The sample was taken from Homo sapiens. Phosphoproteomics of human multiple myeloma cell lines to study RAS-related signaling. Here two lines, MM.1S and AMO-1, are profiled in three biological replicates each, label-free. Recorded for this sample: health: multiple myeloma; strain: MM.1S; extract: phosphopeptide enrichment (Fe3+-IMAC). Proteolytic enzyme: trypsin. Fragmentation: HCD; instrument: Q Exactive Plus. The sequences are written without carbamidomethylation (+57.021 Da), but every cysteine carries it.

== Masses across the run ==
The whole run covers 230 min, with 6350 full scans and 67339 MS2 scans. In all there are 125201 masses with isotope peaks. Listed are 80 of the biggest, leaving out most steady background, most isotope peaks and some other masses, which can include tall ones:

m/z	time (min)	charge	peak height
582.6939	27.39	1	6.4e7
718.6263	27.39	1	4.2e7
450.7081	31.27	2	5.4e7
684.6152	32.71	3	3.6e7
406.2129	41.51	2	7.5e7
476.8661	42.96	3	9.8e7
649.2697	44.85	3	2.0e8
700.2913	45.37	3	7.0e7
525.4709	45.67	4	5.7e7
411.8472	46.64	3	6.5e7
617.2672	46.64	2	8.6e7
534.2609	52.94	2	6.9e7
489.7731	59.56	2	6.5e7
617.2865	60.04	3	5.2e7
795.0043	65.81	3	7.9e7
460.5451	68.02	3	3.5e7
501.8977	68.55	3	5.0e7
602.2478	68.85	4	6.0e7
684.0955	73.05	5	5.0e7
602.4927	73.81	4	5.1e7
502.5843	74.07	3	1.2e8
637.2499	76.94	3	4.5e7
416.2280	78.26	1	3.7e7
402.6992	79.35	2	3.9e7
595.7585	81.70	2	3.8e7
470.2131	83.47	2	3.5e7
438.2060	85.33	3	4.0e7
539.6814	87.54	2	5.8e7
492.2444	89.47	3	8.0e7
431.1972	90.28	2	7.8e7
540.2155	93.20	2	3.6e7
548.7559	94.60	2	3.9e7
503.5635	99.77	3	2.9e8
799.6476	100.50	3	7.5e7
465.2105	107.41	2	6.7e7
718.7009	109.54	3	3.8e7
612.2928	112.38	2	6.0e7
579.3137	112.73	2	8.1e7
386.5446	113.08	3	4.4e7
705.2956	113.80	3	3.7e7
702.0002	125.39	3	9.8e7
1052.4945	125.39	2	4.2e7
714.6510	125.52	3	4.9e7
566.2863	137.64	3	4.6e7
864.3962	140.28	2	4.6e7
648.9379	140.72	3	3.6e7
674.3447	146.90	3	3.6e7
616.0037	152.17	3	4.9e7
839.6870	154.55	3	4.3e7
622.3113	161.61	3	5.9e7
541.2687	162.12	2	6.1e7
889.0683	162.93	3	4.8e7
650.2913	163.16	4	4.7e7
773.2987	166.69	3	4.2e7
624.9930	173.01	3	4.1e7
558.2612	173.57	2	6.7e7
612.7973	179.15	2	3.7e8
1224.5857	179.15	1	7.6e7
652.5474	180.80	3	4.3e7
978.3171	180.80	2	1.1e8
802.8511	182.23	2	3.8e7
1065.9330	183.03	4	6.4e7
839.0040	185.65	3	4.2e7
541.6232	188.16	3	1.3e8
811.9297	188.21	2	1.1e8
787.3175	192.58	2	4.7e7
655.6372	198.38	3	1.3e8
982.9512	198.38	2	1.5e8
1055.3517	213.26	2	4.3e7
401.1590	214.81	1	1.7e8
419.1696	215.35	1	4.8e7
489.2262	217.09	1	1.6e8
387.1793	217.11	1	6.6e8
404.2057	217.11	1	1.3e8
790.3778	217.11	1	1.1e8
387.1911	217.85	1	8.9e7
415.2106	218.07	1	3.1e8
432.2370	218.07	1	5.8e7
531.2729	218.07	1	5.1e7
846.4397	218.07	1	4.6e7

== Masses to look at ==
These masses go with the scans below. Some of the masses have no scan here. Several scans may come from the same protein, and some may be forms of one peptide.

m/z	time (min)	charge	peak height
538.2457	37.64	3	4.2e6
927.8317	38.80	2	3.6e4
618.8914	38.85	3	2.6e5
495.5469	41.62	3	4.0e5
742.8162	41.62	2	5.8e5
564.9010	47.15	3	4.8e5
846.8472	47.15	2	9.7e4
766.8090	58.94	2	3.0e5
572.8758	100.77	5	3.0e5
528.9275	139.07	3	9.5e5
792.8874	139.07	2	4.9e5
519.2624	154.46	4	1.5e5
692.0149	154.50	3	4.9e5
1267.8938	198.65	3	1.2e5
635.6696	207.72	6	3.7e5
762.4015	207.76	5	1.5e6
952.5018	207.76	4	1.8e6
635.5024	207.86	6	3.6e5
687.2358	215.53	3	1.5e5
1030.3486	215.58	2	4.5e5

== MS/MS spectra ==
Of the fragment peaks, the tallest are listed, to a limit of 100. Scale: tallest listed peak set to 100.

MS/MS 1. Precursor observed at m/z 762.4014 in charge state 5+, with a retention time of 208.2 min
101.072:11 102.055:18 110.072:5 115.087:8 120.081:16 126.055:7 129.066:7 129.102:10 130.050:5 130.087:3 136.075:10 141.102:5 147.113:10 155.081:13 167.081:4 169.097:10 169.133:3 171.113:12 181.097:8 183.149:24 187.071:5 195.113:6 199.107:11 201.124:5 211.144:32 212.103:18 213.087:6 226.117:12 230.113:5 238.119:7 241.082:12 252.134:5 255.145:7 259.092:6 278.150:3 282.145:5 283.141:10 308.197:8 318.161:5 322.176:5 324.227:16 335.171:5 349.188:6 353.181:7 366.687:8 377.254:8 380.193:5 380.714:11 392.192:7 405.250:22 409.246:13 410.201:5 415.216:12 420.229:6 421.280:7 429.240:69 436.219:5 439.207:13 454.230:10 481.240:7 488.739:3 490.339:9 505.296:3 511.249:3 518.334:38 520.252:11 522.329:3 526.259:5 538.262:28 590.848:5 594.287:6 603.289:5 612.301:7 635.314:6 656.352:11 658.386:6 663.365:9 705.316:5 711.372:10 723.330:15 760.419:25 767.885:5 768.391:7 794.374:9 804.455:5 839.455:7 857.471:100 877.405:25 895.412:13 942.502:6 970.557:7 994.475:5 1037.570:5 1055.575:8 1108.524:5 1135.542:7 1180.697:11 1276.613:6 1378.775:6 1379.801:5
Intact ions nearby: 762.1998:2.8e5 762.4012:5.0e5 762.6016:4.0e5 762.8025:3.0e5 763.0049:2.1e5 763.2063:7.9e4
Possible sequences:
* AS[+79.9663]PATQPPPLLPPSATGPDATVGGPAPTPLLPPSATASVK as its M+1 isotope, 70%
* ASPAT[+79.9663]QPPPLLPPSATGPDATVGGPAPTPLLPPSATASVK as its M+1 isotope, 15%
The doubt is over which residue is modified.
Source protein: KH domain-containing, RNA-binding, signal transduction-associated protein 1 (KHDRBS1, Q07666)
Marked peaks, assuming the first:
ion	m/z
immonium Q	101.072
y1-H2O	129.102
y1-NH3	130.087
y1	147.113
internal-GGP	212.103
internal-GPA	226.117
internal-ATG	230.113
b3-H3PO4	238.119
internal-PPS	282.145
internal-GGPA	283.141
internal-PPL	308.197
internal-PLL	324.227
internal-PPSA	353.181
y8²⁺	380.714
internal-PPPL	405.250
internal-PTPL	409.246
b5-H3PO4	410.201
y9-H2O²⁺	420.229
internal-PPLL	421.280
y9²⁺	429.240
internal-PPSAT	454.230
y5	505.296
internal-PPSATG	511.249
internal-PPPLL	518.334
internal-PTPLL	522.329
b6-H3PO4	538.262
y12²⁺	590.848
b7-H3PO4	635.314
y7	663.365
y8	760.419
y9-H2O	839.455
y9	857.471
b10-H3PO4	942.502
y10	970.557
b11-H3PO4	1055.575
b11-H2O	1135.542
y12	1180.697
y14	1378.775

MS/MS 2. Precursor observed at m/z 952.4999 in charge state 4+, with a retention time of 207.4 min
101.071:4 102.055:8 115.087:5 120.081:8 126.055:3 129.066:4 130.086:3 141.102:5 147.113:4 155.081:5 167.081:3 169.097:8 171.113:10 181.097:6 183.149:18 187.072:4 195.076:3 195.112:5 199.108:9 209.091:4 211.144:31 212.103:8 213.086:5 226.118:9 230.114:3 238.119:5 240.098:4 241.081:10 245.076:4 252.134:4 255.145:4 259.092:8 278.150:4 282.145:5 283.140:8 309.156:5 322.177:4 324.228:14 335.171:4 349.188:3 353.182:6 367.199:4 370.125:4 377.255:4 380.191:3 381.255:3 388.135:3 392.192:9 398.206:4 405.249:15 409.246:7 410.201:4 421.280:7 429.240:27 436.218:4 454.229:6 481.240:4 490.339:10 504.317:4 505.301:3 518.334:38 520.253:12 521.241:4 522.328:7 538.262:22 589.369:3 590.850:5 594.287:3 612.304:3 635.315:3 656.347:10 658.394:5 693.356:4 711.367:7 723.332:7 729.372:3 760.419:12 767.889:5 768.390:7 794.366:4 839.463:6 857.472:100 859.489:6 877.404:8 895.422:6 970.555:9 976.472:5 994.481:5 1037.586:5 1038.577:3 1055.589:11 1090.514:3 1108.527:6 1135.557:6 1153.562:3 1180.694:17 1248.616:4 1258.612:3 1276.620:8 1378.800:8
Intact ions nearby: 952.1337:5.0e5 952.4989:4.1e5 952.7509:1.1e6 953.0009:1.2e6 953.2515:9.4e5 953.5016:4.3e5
Possible sequences:
* AS[+79.9663]PATQPPPLLPPSATGPDATVGGPAPTPLLPPSATASVK, 80%
* ASPAT[+79.9663]QPPPLLPPSATGPDATVGGPAPTPLLPPSATASVK, 10%
The doubt is over which residue is modified.
Source protein: KH domain-containing, RNA-binding, signal transduction-associated protein 1 (KHDRBS1, Q07666)
Marked peaks, assuming the first:
ion	m/z
immonium Q	101.071
y1-NH3	130.086
y1	147.113
internal-GGP	212.103
internal-GPA	226.118
internal-ATG	230.114
b3-H3PO4	238.119
internal-PPS	282.145
internal-GGPA	283.140
b4-H3PO4	309.156
internal-PLL	324.228
internal-PPSA	353.182
internal-PAPT	367.199
internal-PATQ	398.206
internal-PPPL	405.249
internal-PTPL	409.246
b5-H3PO4	410.201
internal-PPLL	421.280
y9²⁺	429.240
internal-PPSAT	454.229
y5	505.301
internal-PPPLL	518.334
internal-PTPLL	522.328
b6-H3PO4	538.262
y12²⁺	590.850
b7-H3PO4	635.315
y8	760.419
y9-H2O	839.463
y9	857.472
y10	970.555
b11-H3PO4	1055.589
b11-H2O	1135.557
b11	1153.562
y12	1180.694
y14	1378.800

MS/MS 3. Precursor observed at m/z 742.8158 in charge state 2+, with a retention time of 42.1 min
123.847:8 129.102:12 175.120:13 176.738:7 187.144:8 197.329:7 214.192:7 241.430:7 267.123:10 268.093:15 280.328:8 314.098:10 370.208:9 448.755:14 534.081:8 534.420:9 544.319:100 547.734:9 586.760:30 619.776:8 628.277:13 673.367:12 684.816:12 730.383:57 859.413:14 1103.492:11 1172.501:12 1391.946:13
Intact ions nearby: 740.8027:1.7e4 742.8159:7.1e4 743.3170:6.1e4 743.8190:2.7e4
Possible sequences:
* LTS[+79.9663]DEEGEPSGKR, 98%
Source protein: RNA polymerase-associated protein LEO1 (LEO1, Q8WVC0)
Marked peaks:
ion	m/z
y1	175.120
a2	187.144
internal-PSGK	370.208
y5	544.319
y11-H3PO4²⁺	586.760
y6	673.367
y7	730.383
y8	859.413
y10	1103.492
y11-H3PO4	1172.501

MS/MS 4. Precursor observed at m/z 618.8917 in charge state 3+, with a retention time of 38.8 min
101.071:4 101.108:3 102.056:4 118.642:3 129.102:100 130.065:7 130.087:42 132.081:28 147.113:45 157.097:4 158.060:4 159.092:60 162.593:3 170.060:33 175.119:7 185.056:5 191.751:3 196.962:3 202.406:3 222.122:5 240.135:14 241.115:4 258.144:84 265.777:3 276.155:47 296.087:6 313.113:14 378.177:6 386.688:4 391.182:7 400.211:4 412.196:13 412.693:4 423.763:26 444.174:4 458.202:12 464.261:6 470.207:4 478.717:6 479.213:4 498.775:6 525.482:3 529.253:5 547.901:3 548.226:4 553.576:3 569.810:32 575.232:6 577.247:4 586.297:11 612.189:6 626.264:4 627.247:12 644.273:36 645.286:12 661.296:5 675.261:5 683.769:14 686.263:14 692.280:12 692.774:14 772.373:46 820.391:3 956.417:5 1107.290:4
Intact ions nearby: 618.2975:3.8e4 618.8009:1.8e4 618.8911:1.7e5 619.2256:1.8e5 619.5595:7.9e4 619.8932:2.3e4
Possible sequences:
* WGREDKS[+79.9663]DQS[+79.9663]DDEK, 99%
Source protein: RNA polymerase-associated protein LEO1 (LEO1, Q8WVC0)
Marked peaks:
ion	m/z
immonium Q	101.071
immonium K	101.108
immonium E	102.056
y1-H2O	129.102
y1-NH3	130.087
y1	147.113
immonium W	159.092
y2-H2O	258.144
y2	276.155
b6-NH3²⁺	378.177
b6²⁺	386.688
y3	391.182
b3	400.211
internal-GRED	458.202
b8-H3PO4²⁺	478.717
b4	529.253
y5-H3PO4	575.232
b5-H2O	626.264
b5-NH3	627.247
b5	644.273
b6	772.373
b8-H3PO4	956.417

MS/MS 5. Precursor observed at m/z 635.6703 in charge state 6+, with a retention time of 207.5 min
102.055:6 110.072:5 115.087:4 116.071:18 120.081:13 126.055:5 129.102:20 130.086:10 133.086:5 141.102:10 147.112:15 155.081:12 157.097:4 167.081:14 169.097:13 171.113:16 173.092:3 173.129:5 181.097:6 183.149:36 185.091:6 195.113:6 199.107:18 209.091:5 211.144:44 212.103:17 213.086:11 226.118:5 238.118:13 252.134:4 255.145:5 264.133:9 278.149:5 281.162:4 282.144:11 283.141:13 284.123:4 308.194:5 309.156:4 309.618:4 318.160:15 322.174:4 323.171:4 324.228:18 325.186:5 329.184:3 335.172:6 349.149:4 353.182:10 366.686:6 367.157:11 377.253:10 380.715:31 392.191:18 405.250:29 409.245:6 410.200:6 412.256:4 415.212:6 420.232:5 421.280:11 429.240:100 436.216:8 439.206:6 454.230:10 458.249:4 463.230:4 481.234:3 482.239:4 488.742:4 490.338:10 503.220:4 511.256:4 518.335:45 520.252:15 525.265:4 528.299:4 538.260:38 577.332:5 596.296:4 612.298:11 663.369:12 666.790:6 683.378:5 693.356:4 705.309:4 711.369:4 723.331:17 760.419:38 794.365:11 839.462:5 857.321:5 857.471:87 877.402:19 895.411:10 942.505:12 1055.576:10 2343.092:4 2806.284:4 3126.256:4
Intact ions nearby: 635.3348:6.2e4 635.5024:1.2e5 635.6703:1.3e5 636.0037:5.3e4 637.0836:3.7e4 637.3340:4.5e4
Possible sequences:
* AS[+79.9663]PATQPPPLLPPSATGPDATVGGPAPTPLLPPSATASVK as its M+2 isotope, 80%
* ASPAT[+79.9663]QPPPLLPPSATGPDATVGGPAPTPLLPPSATASVK as its M+2 isotope, 10%
The doubt is over which residue is modified.
Source protein: KH domain-containing, RNA-binding, signal transduction-associated protein 1 (KHDRBS1, Q07666)
Marked peaks, assuming the first:
ion	m/z
y1-H2O	129.102
y1-NH3	130.086
y1	147.112
internal-GGP	212.103
internal-GPA	226.118
b3-H3PO4	238.118
internal-PPS-H2O	264.133
internal-PPS	282.144
internal-GGPA	283.141
internal-PDA	284.123
internal-PPL	308.194
b4-H3PO4	309.156
internal-QPP	323.171
internal-PLL	324.228
internal-ATVG	329.184
internal-PPSA	353.182
y8²⁺	380.715
internal-PPPL	405.250
internal-PTPL	409.245
b5-H3PO4	410.200
y9-H2O²⁺	420.232
internal-PPLL	421.280
y9²⁺	429.240
internal-PPSAT	454.230
internal-PPPLL	518.335
internal-PPSATA	525.265
b6-H3PO4	538.260
internal-PAPTPL	577.332
y7	663.369
y8	760.419
y9-H2O	839.462
y9	857.471
b10-H3PO4	942.505

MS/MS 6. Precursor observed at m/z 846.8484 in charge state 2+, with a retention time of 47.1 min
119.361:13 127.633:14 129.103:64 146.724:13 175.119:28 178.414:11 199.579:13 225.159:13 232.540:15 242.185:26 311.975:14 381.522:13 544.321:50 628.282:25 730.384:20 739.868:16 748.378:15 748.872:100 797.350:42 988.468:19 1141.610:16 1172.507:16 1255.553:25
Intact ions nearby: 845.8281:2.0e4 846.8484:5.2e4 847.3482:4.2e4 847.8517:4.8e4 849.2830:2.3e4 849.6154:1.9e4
Relative to scan 3, this peptide measures about 208.07 Da heavier. Shared peaks include that scan's y1, y5 and y7.
Possible sequences:
* KLT[+79.9663]S[+79.9663]DEEGEPSGKR, 90%
Source protein: RNA polymerase-associated protein LEO1 (LEO1, Q8WVC0)
Marked peaks:
ion	m/z
y1	175.119
b2-NH3	225.159
b2	242.185
y5	544.321
y7	730.384
y9	988.468
y11-H3PO4	1172.507

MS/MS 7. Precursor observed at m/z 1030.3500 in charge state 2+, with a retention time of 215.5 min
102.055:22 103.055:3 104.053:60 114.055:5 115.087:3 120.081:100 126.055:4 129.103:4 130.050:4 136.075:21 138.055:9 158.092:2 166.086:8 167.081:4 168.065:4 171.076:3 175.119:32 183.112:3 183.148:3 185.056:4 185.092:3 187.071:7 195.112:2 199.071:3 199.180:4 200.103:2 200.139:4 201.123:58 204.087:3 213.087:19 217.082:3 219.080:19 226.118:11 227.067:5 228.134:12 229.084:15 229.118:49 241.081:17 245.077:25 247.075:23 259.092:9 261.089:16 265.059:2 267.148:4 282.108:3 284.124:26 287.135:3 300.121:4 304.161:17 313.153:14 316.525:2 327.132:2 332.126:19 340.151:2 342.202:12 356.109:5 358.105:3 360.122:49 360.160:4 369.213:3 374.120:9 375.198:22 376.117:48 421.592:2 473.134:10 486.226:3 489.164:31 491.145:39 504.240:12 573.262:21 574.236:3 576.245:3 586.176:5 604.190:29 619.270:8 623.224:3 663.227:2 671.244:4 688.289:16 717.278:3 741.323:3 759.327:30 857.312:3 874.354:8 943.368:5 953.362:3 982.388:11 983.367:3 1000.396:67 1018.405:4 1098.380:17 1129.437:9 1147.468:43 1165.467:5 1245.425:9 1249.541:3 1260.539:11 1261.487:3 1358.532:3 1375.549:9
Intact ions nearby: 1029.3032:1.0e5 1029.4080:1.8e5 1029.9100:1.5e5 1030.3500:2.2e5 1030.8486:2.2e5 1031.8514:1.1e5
Possible sequences:
* [+42.0106]-ADMEDLFGS[+79.9663]DADS[+79.9663]EAER, 99%
Source protein: RNA polymerase-associated protein LEO1 (LEO1, Q8WVC0)
Marked peaks:
ion	m/z
immonium E	102.055
immonium M	104.053
b1	114.055
immonium F	120.081
y1-NH3	158.092
y1	175.119
internal-DA	187.071
internal-DL-CO	201.123
internal-ED-CO	217.082
internal-DM-CO	219.080
internal-ED-H2O	227.067
b2	229.084
internal-DL	229.118
internal-ED	245.077
internal-DM	247.075
internal-ME	261.089
y2-NH3	287.135
y2	304.161
a3	332.126
internal-DME-H2O	358.105
b3	360.122
y3	375.198
internal-DME	376.117
y4-H2O	486.226
b4	489.164
internal-DMED	491.145
y4	504.240
y5-H3PO4	573.262
b5-H2O	586.176
b5	604.190
y11-H3PO4²⁺	623.224
y5	671.244
y6-H3PO4	688.289
b6	717.278
y7-H3PO4	759.327
y7	857.312
y8-H3PO4	874.354
y10-H3PO4	1098.380
y11-H3PO4	1245.425
y12-H3PO4	1358.532

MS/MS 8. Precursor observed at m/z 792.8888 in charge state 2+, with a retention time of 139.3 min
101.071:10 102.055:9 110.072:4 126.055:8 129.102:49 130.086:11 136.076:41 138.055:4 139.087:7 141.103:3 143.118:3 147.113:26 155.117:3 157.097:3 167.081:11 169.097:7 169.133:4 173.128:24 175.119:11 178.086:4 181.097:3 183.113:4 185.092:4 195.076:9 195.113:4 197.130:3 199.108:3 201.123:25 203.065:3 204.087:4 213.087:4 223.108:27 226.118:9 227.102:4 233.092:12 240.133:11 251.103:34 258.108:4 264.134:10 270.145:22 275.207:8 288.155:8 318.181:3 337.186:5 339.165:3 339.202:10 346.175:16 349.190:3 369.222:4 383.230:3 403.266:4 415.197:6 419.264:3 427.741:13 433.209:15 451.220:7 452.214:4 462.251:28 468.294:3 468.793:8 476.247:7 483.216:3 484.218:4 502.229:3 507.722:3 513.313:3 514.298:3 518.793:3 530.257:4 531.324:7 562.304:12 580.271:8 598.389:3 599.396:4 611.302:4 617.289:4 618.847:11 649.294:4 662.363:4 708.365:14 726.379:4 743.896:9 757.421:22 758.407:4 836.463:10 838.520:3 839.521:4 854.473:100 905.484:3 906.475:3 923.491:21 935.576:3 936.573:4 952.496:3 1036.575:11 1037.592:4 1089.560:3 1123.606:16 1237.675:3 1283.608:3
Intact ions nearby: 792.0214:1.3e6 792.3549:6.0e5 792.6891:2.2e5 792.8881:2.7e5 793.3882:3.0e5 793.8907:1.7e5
Possible sequences:
* YSISLS[+79.9663]PPEQQKK, 99%
Source protein: Arf-GAP with coiled-coil, ANK repeat and PH domain-containing protein 2 (ACAP2, Q15057)
Marked peaks:
ion	m/z
immonium Q	101.071
immonium E	102.055
y1-H2O	129.102
y1-NH3	130.086
immonium Y	136.076
y1	147.113
internal-SI-CO	173.128
internal-SI-H2O	183.113
internal-PP	195.113
internal-PE-CO	199.108
internal-SI	201.123
a2	223.108
internal-PE	227.102
b2-H2O	233.092
b2	251.103
internal-EQ	258.108
internal-SIS-H2O	270.145
y2	275.207
internal-SIS	288.155
b3-H2O	346.175
y3	403.266
y7²⁺	427.741
b4-H2O	433.209
b4	451.220
internal-PPEQ	452.214
y8-H3PO4²⁺	462.251
y4-H2O	513.313
y4-NH3	514.298
y9-H3PO4²⁺	518.793
y4	531.324
y10-H3PO4²⁺	562.304
internal-PPEQQ	580.271
y10²⁺	611.302
y11-H3PO4²⁺	618.847
y12-H3PO4²⁺	662.363
internal-PPEQQK	708.365
precursor-H3PO4²⁺	743.896
y6	757.421
y7-H2O	836.463
y7	854.473
y8-H3PO4	923.491
y9-H3PO4	1036.575
y10-H3PO4	1123.606

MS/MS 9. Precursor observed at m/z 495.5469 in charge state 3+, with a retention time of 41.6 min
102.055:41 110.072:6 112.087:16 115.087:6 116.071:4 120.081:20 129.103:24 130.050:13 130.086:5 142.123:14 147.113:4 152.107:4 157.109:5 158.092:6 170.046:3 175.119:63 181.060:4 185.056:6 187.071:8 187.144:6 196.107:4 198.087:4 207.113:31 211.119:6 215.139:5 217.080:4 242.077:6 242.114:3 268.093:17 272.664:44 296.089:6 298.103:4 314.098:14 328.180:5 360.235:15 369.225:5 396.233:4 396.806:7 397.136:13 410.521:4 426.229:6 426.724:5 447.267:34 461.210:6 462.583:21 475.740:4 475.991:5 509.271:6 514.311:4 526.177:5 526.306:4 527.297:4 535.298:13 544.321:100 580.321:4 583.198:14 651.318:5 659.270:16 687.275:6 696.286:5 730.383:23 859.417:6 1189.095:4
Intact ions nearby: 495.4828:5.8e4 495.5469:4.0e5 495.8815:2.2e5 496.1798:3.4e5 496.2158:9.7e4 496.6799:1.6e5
Same neutral mass as scan 3, in a different charge state and at about the same time. Recurring here: that scan's y1, y5 and y7.
Possible sequences:
* LTS[+79.9663]DEEGEPSGKR, 90%
* LT[+79.9663]SDEEGEPSGKR, 5%
The doubt is over which residue is modified.
Source protein: RNA polymerase-associated protein LEO1 (LEO1, Q8WVC0)
Marked peaks, assuming the first:
ion	m/z
immonium E	102.055
immonium R-NH3	112.087
y1-H2O	157.109
y1-NH3	158.092
y1	175.119
internal-EG	187.071
a2	187.144
b2	215.139
internal-PSG	242.114
y5²⁺	272.664
y6-H2O²⁺	328.180
y3	360.235
y4	447.267
y5-H2O	526.306
y5-NH3	527.297
y5	544.321
y7	730.383

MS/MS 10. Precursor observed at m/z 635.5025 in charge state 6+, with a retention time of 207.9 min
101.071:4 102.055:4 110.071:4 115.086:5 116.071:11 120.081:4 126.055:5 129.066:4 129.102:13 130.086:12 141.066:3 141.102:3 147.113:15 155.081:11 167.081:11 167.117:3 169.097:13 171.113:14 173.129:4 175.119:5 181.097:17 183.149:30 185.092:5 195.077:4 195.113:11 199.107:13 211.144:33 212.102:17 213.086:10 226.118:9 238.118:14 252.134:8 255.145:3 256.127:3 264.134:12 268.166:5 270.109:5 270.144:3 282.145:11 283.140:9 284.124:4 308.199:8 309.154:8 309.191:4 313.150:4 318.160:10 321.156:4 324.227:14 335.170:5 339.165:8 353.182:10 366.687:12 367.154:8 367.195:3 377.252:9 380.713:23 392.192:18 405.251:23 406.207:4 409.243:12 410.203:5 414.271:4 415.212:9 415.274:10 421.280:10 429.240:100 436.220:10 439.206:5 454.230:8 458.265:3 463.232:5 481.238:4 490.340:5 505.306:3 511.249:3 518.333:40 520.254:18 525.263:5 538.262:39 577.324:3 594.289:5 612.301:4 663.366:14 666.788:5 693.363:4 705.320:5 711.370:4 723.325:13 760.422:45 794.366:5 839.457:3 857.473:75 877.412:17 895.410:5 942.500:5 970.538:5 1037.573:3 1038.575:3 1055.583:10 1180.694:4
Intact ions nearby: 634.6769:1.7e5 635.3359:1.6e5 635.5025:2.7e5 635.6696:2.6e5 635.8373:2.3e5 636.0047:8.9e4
Possible sequences:
* AS[+79.9663]PATQPPPLLPPSATGPDATVGGPAPTPLLPPSATASVK as its M+1 isotope, 70%
* ASPAT[+79.9663]QPPPLLPPSATGPDATVGGPAPTPLLPPSATASVK as its M+1 isotope, 20%
The doubt is over which residue is modified.
Source protein: KH domain-containing, RNA-binding, signal transduction-associated protein 1 (KHDRBS1, Q07666)
Marked peaks, assuming the first:
ion	m/z
immonium Q	101.071
y1-H2O	129.102
y1-NH3	130.086
b2-H3PO4	141.066
y1	147.113
internal-GGP	212.102
internal-GPA	226.118
b3-H3PO4	238.118
internal-PAT-H2O	252.134
internal-PSA	256.127
internal-PPS-H2O	264.134
internal-GPD	270.109
internal-PAT	270.144
internal-PPS	282.145
internal-GGPA	283.140
internal-PDA	284.124
internal-PPL	308.199
b4-H3PO4	309.154
internal-PLL	324.227
internal-PPSA	353.182
internal-PAPT	367.195
y8²⁺	380.713
internal-PPPL	405.251
internal-PTPL	409.243
b5-H3PO4	410.203
internal-PPLL	421.280
y9²⁺	429.240
internal-PPSAT	454.230
internal-PPSATG	511.249
internal-PPPLL	518.333
internal-PPSATA	525.263
b6-H3PO4	538.262
y7	663.366
y8	760.422
y9-H2O	839.457
y9	857.473
b10-H3PO4	942.500
b11-H3PO4	1055.583
y12	1180.694

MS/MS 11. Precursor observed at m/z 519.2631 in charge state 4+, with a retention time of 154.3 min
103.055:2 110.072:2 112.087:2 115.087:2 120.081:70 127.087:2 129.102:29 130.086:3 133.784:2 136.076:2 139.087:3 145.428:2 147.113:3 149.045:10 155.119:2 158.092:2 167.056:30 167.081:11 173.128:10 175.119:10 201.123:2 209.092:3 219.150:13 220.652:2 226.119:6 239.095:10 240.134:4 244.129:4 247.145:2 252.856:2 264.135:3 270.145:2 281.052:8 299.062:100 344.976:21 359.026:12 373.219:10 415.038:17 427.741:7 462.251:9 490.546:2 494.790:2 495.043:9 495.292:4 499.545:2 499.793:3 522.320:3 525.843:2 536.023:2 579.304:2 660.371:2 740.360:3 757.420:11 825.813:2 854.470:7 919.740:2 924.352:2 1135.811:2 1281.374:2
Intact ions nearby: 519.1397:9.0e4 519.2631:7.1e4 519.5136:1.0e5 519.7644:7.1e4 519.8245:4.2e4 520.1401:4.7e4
Relative to scan 8, the neutral mass is about 489.26 Da heavier. Recurring here: scan 8's y1, y6, y7 and y7²⁺. Moved by the same mass: scan 8's b2 to 740.360 (b6 here).
Possible sequences:
* FVDKYSISLS[+79.9663]PPEQQKK, 90%
Source protein: Arf-GAP with coiled-coil, ANK repeat and PH domain-containing protein 2 (ACAP2, Q15057)
Marked peaks:
ion	m/z
immonium F	120.081
y1-H2O	129.102
y1-NH3	130.086
immonium Y	136.076
y1	147.113
a2	219.150
b2	247.145
y7²⁺	427.741
y8-H3PO4²⁺	462.251
y5	660.371
b6	740.360
y6	757.420
y7	854.470

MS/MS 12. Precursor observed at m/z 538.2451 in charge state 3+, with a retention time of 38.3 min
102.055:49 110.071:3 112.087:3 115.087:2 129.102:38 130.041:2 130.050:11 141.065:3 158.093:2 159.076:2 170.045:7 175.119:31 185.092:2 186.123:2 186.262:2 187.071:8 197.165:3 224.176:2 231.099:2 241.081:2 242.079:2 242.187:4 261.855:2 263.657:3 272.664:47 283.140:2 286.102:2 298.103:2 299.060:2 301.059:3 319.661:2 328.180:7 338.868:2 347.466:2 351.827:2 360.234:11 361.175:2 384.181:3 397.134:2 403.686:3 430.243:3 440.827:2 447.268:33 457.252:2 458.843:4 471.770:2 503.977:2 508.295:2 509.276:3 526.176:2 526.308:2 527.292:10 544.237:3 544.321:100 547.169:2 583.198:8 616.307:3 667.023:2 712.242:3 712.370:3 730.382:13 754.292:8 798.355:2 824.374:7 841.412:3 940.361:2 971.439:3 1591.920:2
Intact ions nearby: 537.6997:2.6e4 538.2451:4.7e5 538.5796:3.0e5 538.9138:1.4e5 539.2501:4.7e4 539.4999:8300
Relative to scan 6, this peptide measures about 79.97 Da lighter. Recurring here: that scan's b2, y1, y5 and y7.
Possible sequences:
* KLTS[+79.9663]DEEGEPSGKR, 55%
* KLT[+79.9663]SDEEGEPSGKR, 45%
The doubt is over which residue is modified.
Source protein: RNA polymerase-associated protein LEO1 (LEO1, Q8WVC0)
Marked peaks, assuming the first:
ion	m/z
immonium E	102.055
immonium R-NH3	112.087
y1-NH3	158.093
internal-EG-CO	159.076
y1	175.119
internal-PS	185.092
internal-GK	186.123
internal-EG	187.071
b2-H2O	224.176
b2	242.187
y5-H2O²⁺	263.657
y5²⁺	272.664
y6-H2O²⁺	328.180
y3	360.234
y4-NH3	430.243
y4	447.268
y5-H2O	526.308
y5	544.321
y7-H2O	712.370
y7	730.382
y8-H2O	841.412
b8	940.361
b9-H3PO4	971.439

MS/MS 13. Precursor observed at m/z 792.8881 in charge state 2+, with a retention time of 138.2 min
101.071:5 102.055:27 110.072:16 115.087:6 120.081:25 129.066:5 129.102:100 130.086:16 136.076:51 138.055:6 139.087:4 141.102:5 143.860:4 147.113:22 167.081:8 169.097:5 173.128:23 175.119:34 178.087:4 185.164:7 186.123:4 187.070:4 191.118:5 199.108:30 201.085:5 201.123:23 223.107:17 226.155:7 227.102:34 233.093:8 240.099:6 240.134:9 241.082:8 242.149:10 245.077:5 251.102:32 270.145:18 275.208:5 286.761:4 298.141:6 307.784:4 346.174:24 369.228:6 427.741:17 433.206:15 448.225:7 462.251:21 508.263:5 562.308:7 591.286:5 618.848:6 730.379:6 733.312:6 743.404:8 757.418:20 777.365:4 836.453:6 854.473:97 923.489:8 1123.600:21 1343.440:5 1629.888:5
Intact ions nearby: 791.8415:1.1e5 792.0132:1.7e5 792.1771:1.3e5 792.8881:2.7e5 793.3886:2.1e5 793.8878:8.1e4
The same precursor as scan 8. Shared peaks include scan 8's b2, y1, y2, y6, y7 and y7²⁺.
Possible sequences:
* YSISLS[+79.9663]PPEQQKK, 99%
Source protein: Arf-GAP with coiled-coil, ANK repeat and PH domain-containing protein 2 (ACAP2, Q15057)
Marked peaks:
ion	m/z
immonium Q	101.071
immonium E	102.055
y1-H2O	129.102
y1-NH3	130.086
immonium Y	136.076
y1	147.113
internal-SI-CO	173.128
internal-PE-CO	199.108
internal-SI	201.123
a2	223.107
internal-PE	227.102
b2-H2O	233.093
b2	251.102
y2	275.208
b3-H2O	346.174
y7²⁺	427.741
b4-H2O	433.206
y8-H3PO4²⁺	462.251
y10-H3PO4²⁺	562.308
y11-H3PO4²⁺	618.848
b7-H3PO4	730.379
y6	757.418
y7	854.473
y8-H3PO4	923.489

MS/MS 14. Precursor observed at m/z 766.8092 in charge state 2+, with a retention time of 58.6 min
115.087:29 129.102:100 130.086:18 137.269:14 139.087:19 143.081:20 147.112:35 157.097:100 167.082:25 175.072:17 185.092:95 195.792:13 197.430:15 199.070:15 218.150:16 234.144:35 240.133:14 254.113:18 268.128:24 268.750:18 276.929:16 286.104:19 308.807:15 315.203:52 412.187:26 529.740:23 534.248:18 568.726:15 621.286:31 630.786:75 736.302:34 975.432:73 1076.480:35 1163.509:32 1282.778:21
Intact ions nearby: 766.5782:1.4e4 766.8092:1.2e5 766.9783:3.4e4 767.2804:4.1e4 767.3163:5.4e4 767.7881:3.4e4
Possible sequences:
* SSPSTGS[+79.9663]LDSGNESK, 98%
Source protein: Arf-GAP with coiled-coil, ANK repeat and PH domain-containing protein 2 (ACAP2, Q15057)
Marked peaks:
ion	m/z
y1-H2O	129.102
y1-NH3	130.086
y1	147.112
b2	175.072
y2	234.144
b3-H2O	254.113
y5	534.248
y6	621.286
y13-H3PO4²⁺	630.786
y7	736.302
y10-H3PO4	975.432
y11-H3PO4	1076.480
y12-H3PO4	1163.509

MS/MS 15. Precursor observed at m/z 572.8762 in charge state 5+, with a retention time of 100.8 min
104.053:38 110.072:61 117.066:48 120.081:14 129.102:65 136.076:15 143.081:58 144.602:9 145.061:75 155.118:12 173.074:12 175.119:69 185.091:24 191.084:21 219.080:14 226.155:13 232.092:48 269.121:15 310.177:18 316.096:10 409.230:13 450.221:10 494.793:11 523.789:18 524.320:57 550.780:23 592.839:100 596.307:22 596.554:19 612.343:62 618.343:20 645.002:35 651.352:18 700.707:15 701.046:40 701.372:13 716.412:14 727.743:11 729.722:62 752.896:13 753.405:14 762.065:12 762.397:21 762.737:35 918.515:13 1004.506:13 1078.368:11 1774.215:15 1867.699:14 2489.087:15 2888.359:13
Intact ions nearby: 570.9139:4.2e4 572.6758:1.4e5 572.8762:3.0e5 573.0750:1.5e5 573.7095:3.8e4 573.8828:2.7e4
Possible sequences:
* SGSMDPS[+79.9663]GAHPSVRQTPSRQPPLPHR as its M+1 isotope, 30%
* SGSMDPSGAHPSVRQT[+79.9663]PSRQPPLPHR as its M+1 isotope, 30%
* SGSMDPSGAHPS[+79.9663]VRQTPSRQPPLPHR as its M+1 isotope, 20%
* other, 20%
The doubt is over which residue is modified.
Source protein: KH domain-containing, RNA-binding, signal transduction-associated protein 1 (KHDRBS1, Q07666)
Marked peaks, assuming the first:
ion	m/z
immonium M	104.053
immonium H	110.072
a2	117.066
b2	145.061
y1	175.119
b3	232.092
y3	409.230
y10²⁺	592.839
y16³⁺	618.343
y6	716.412
y20³⁺	762.397
y20³⁺ M+1	762.737
y16-NH3²⁺	918.515

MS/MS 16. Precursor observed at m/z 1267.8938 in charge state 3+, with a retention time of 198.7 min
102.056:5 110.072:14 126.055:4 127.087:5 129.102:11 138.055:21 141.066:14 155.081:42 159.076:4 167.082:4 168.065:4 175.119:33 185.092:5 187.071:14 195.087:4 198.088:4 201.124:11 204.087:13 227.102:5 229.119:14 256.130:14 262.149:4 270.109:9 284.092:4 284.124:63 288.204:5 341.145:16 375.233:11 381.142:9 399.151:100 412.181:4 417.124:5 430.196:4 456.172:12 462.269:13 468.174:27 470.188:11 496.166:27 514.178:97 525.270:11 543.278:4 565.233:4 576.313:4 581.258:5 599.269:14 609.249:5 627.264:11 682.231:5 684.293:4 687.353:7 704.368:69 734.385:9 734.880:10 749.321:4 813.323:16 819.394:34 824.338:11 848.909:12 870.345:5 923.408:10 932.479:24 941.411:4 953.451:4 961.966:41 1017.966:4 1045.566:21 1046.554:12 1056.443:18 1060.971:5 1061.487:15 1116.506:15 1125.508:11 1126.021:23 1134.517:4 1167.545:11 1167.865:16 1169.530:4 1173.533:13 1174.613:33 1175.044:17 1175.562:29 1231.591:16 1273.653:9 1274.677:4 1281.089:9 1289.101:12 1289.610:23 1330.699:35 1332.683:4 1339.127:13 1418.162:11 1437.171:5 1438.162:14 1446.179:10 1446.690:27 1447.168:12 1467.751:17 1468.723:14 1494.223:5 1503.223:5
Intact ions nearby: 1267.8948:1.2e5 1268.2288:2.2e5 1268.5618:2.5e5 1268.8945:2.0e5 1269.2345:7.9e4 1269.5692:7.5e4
Possible sequences:
* ADPGEDDLGGTVDIVES[+79.9663]EPENDHGVELLDQNSSIR, 99%
Source protein: Zinc finger Y-chromosomal protein (ZFY, P08048) (or a close relative)
Marked peaks:
ion	m/z
immonium E	102.056
immonium H	110.072
internal-PG-CO	127.087
internal-PG	155.081
a2	159.076
y1	175.119
b2	187.071
internal-HG	195.087
internal-TV	201.124
internal-EP	227.102
internal-DL	229.119
a3	256.130
internal-DPG	270.109
b3	284.124
y2	288.204
b4	341.145
y3	375.233
internal-DPGE	399.151
internal-GEDD	417.124
internal-PEND	456.172
y4	462.269
b5	470.188
internal-PGEDD	514.178
y5	576.313
internal-PGEDDL	627.264
b7-H2O	682.231
y6-NH3	687.353
y6	704.368
y13²⁺	734.385
b8	813.323
y7	819.394
y15²⁺	848.909
b9	870.345
y8	932.479
y17-NH3²⁺	953.451
y17²⁺	961.966
y18-NH3²⁺	1017.966
y9	1045.566
y20-H3PO4²⁺	1125.508
y10	1174.613
y21-H3PO4²⁺	1175.044
y22-H3PO4²⁺	1231.591
y11	1273.653
y23-H3PO4²⁺	1289.101
y23-H3PO4²⁺ M+1	1289.610
y12	1330.699
y25²⁺	1438.162
y27-H3PO4²⁺	1446.179
y27-H3PO4²⁺ M+1	1446.690
y13	1467.751

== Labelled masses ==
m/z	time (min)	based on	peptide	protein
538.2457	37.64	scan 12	KLTS[+79.9663]DEEGEPSGKR (site uncertain)	LEO1
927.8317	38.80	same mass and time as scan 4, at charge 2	WGREDKS[+79.9663]DQS[+79.9663]DDEK	LEO1
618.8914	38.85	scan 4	WGREDKS[+79.9663]DQS[+79.9663]DDEK	LEO1
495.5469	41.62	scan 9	LTS[+79.9663]DEEGEPSGKR (site uncertain)	LEO1
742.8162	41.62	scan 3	LTS[+79.9663]DEEGEPSGKR	LEO1
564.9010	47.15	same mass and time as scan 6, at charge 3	KLT[+79.9663]S[+79.9663]DEEGEPSGKR	LEO1
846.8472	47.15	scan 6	KLT[+79.9663]S[+79.9663]DEEGEPSGKR	LEO1
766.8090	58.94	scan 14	SSPSTGS[+79.9663]LDSGNESK	ACAP2
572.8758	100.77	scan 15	SGSMDPS[+79.9663]GAHPSVRQTPSRQPPLPHR as its M+1 isotope (site uncertain)	KHDRBS1
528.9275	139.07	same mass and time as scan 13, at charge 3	YSISLS[+79.9663]PPEQQKK	ACAP2
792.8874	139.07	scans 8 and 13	YSISLS[+79.9663]PPEQQKK	ACAP2
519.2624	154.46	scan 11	FVDKYSISLS[+79.9663]PPEQQKK	ACAP2
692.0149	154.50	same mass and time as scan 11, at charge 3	FVDKYSISLS[+79.9663]PPEQQKK	ACAP2
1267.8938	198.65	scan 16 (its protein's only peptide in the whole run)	ADPGEDDLGGTVDIVES[+79.9663]EPENDHGVELLDQNSSIR	ZFY (or a close relative) (rests on one peptide)
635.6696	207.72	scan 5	AS[+79.9663]PATQPPPLLPPSATGPDATVGGPAPTPLLPPSATASVK as its M+2 isotope (site uncertain)	KHDRBS1
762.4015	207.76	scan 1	AS[+79.9663]PATQPPPLLPPSATGPDATVGGPAPTPLLPPSATASVK as its M+1 isotope (site uncertain)	KHDRBS1
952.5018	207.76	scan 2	AS[+79.9663]PATQPPPLLPPSATGPDATVGGPAPTPLLPPSATASVK (site uncertain)	KHDRBS1
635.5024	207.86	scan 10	AS[+79.9663]PATQPPPLLPPSATGPDATVGGPAPTPLLPPSATASVK as its M+1 isotope (site uncertain)	KHDRBS1
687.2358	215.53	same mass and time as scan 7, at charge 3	[+42.0106]-ADMEDLFGS[+79.9663]DADS[+79.9663]EAER	LEO1
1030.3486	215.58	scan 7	[+42.0106]-ADMEDLFGS[+79.9663]DADS[+79.9663]EAER	LEO1

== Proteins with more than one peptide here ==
- Scans 1, 2, 5, 10 and 15: 2 peptides of KH domain-containing, RNA-binding, signal transduction-associated protein 1 (KHDRBS1, Q07666). These scans cover residues 18-43 and 57-96 of its 443 residues.
- Scans 3, 4, 6, 7, 9 and 12: 4 peptides of RNA polymerase-associated protein LEO1 (LEO1, Q8WVC0). These scans cover residues 2-18, 145-158 and 627-640 of its 666 residues.
- Scans 8, 11, 13 and 14: 3 peptides of Arf-GAP with coiled-coil, ANK repeat and PH domain-containing protein 2 (ACAP2, Q15057). These scans cover residues 378-392 and 512-528 of its 778 residues.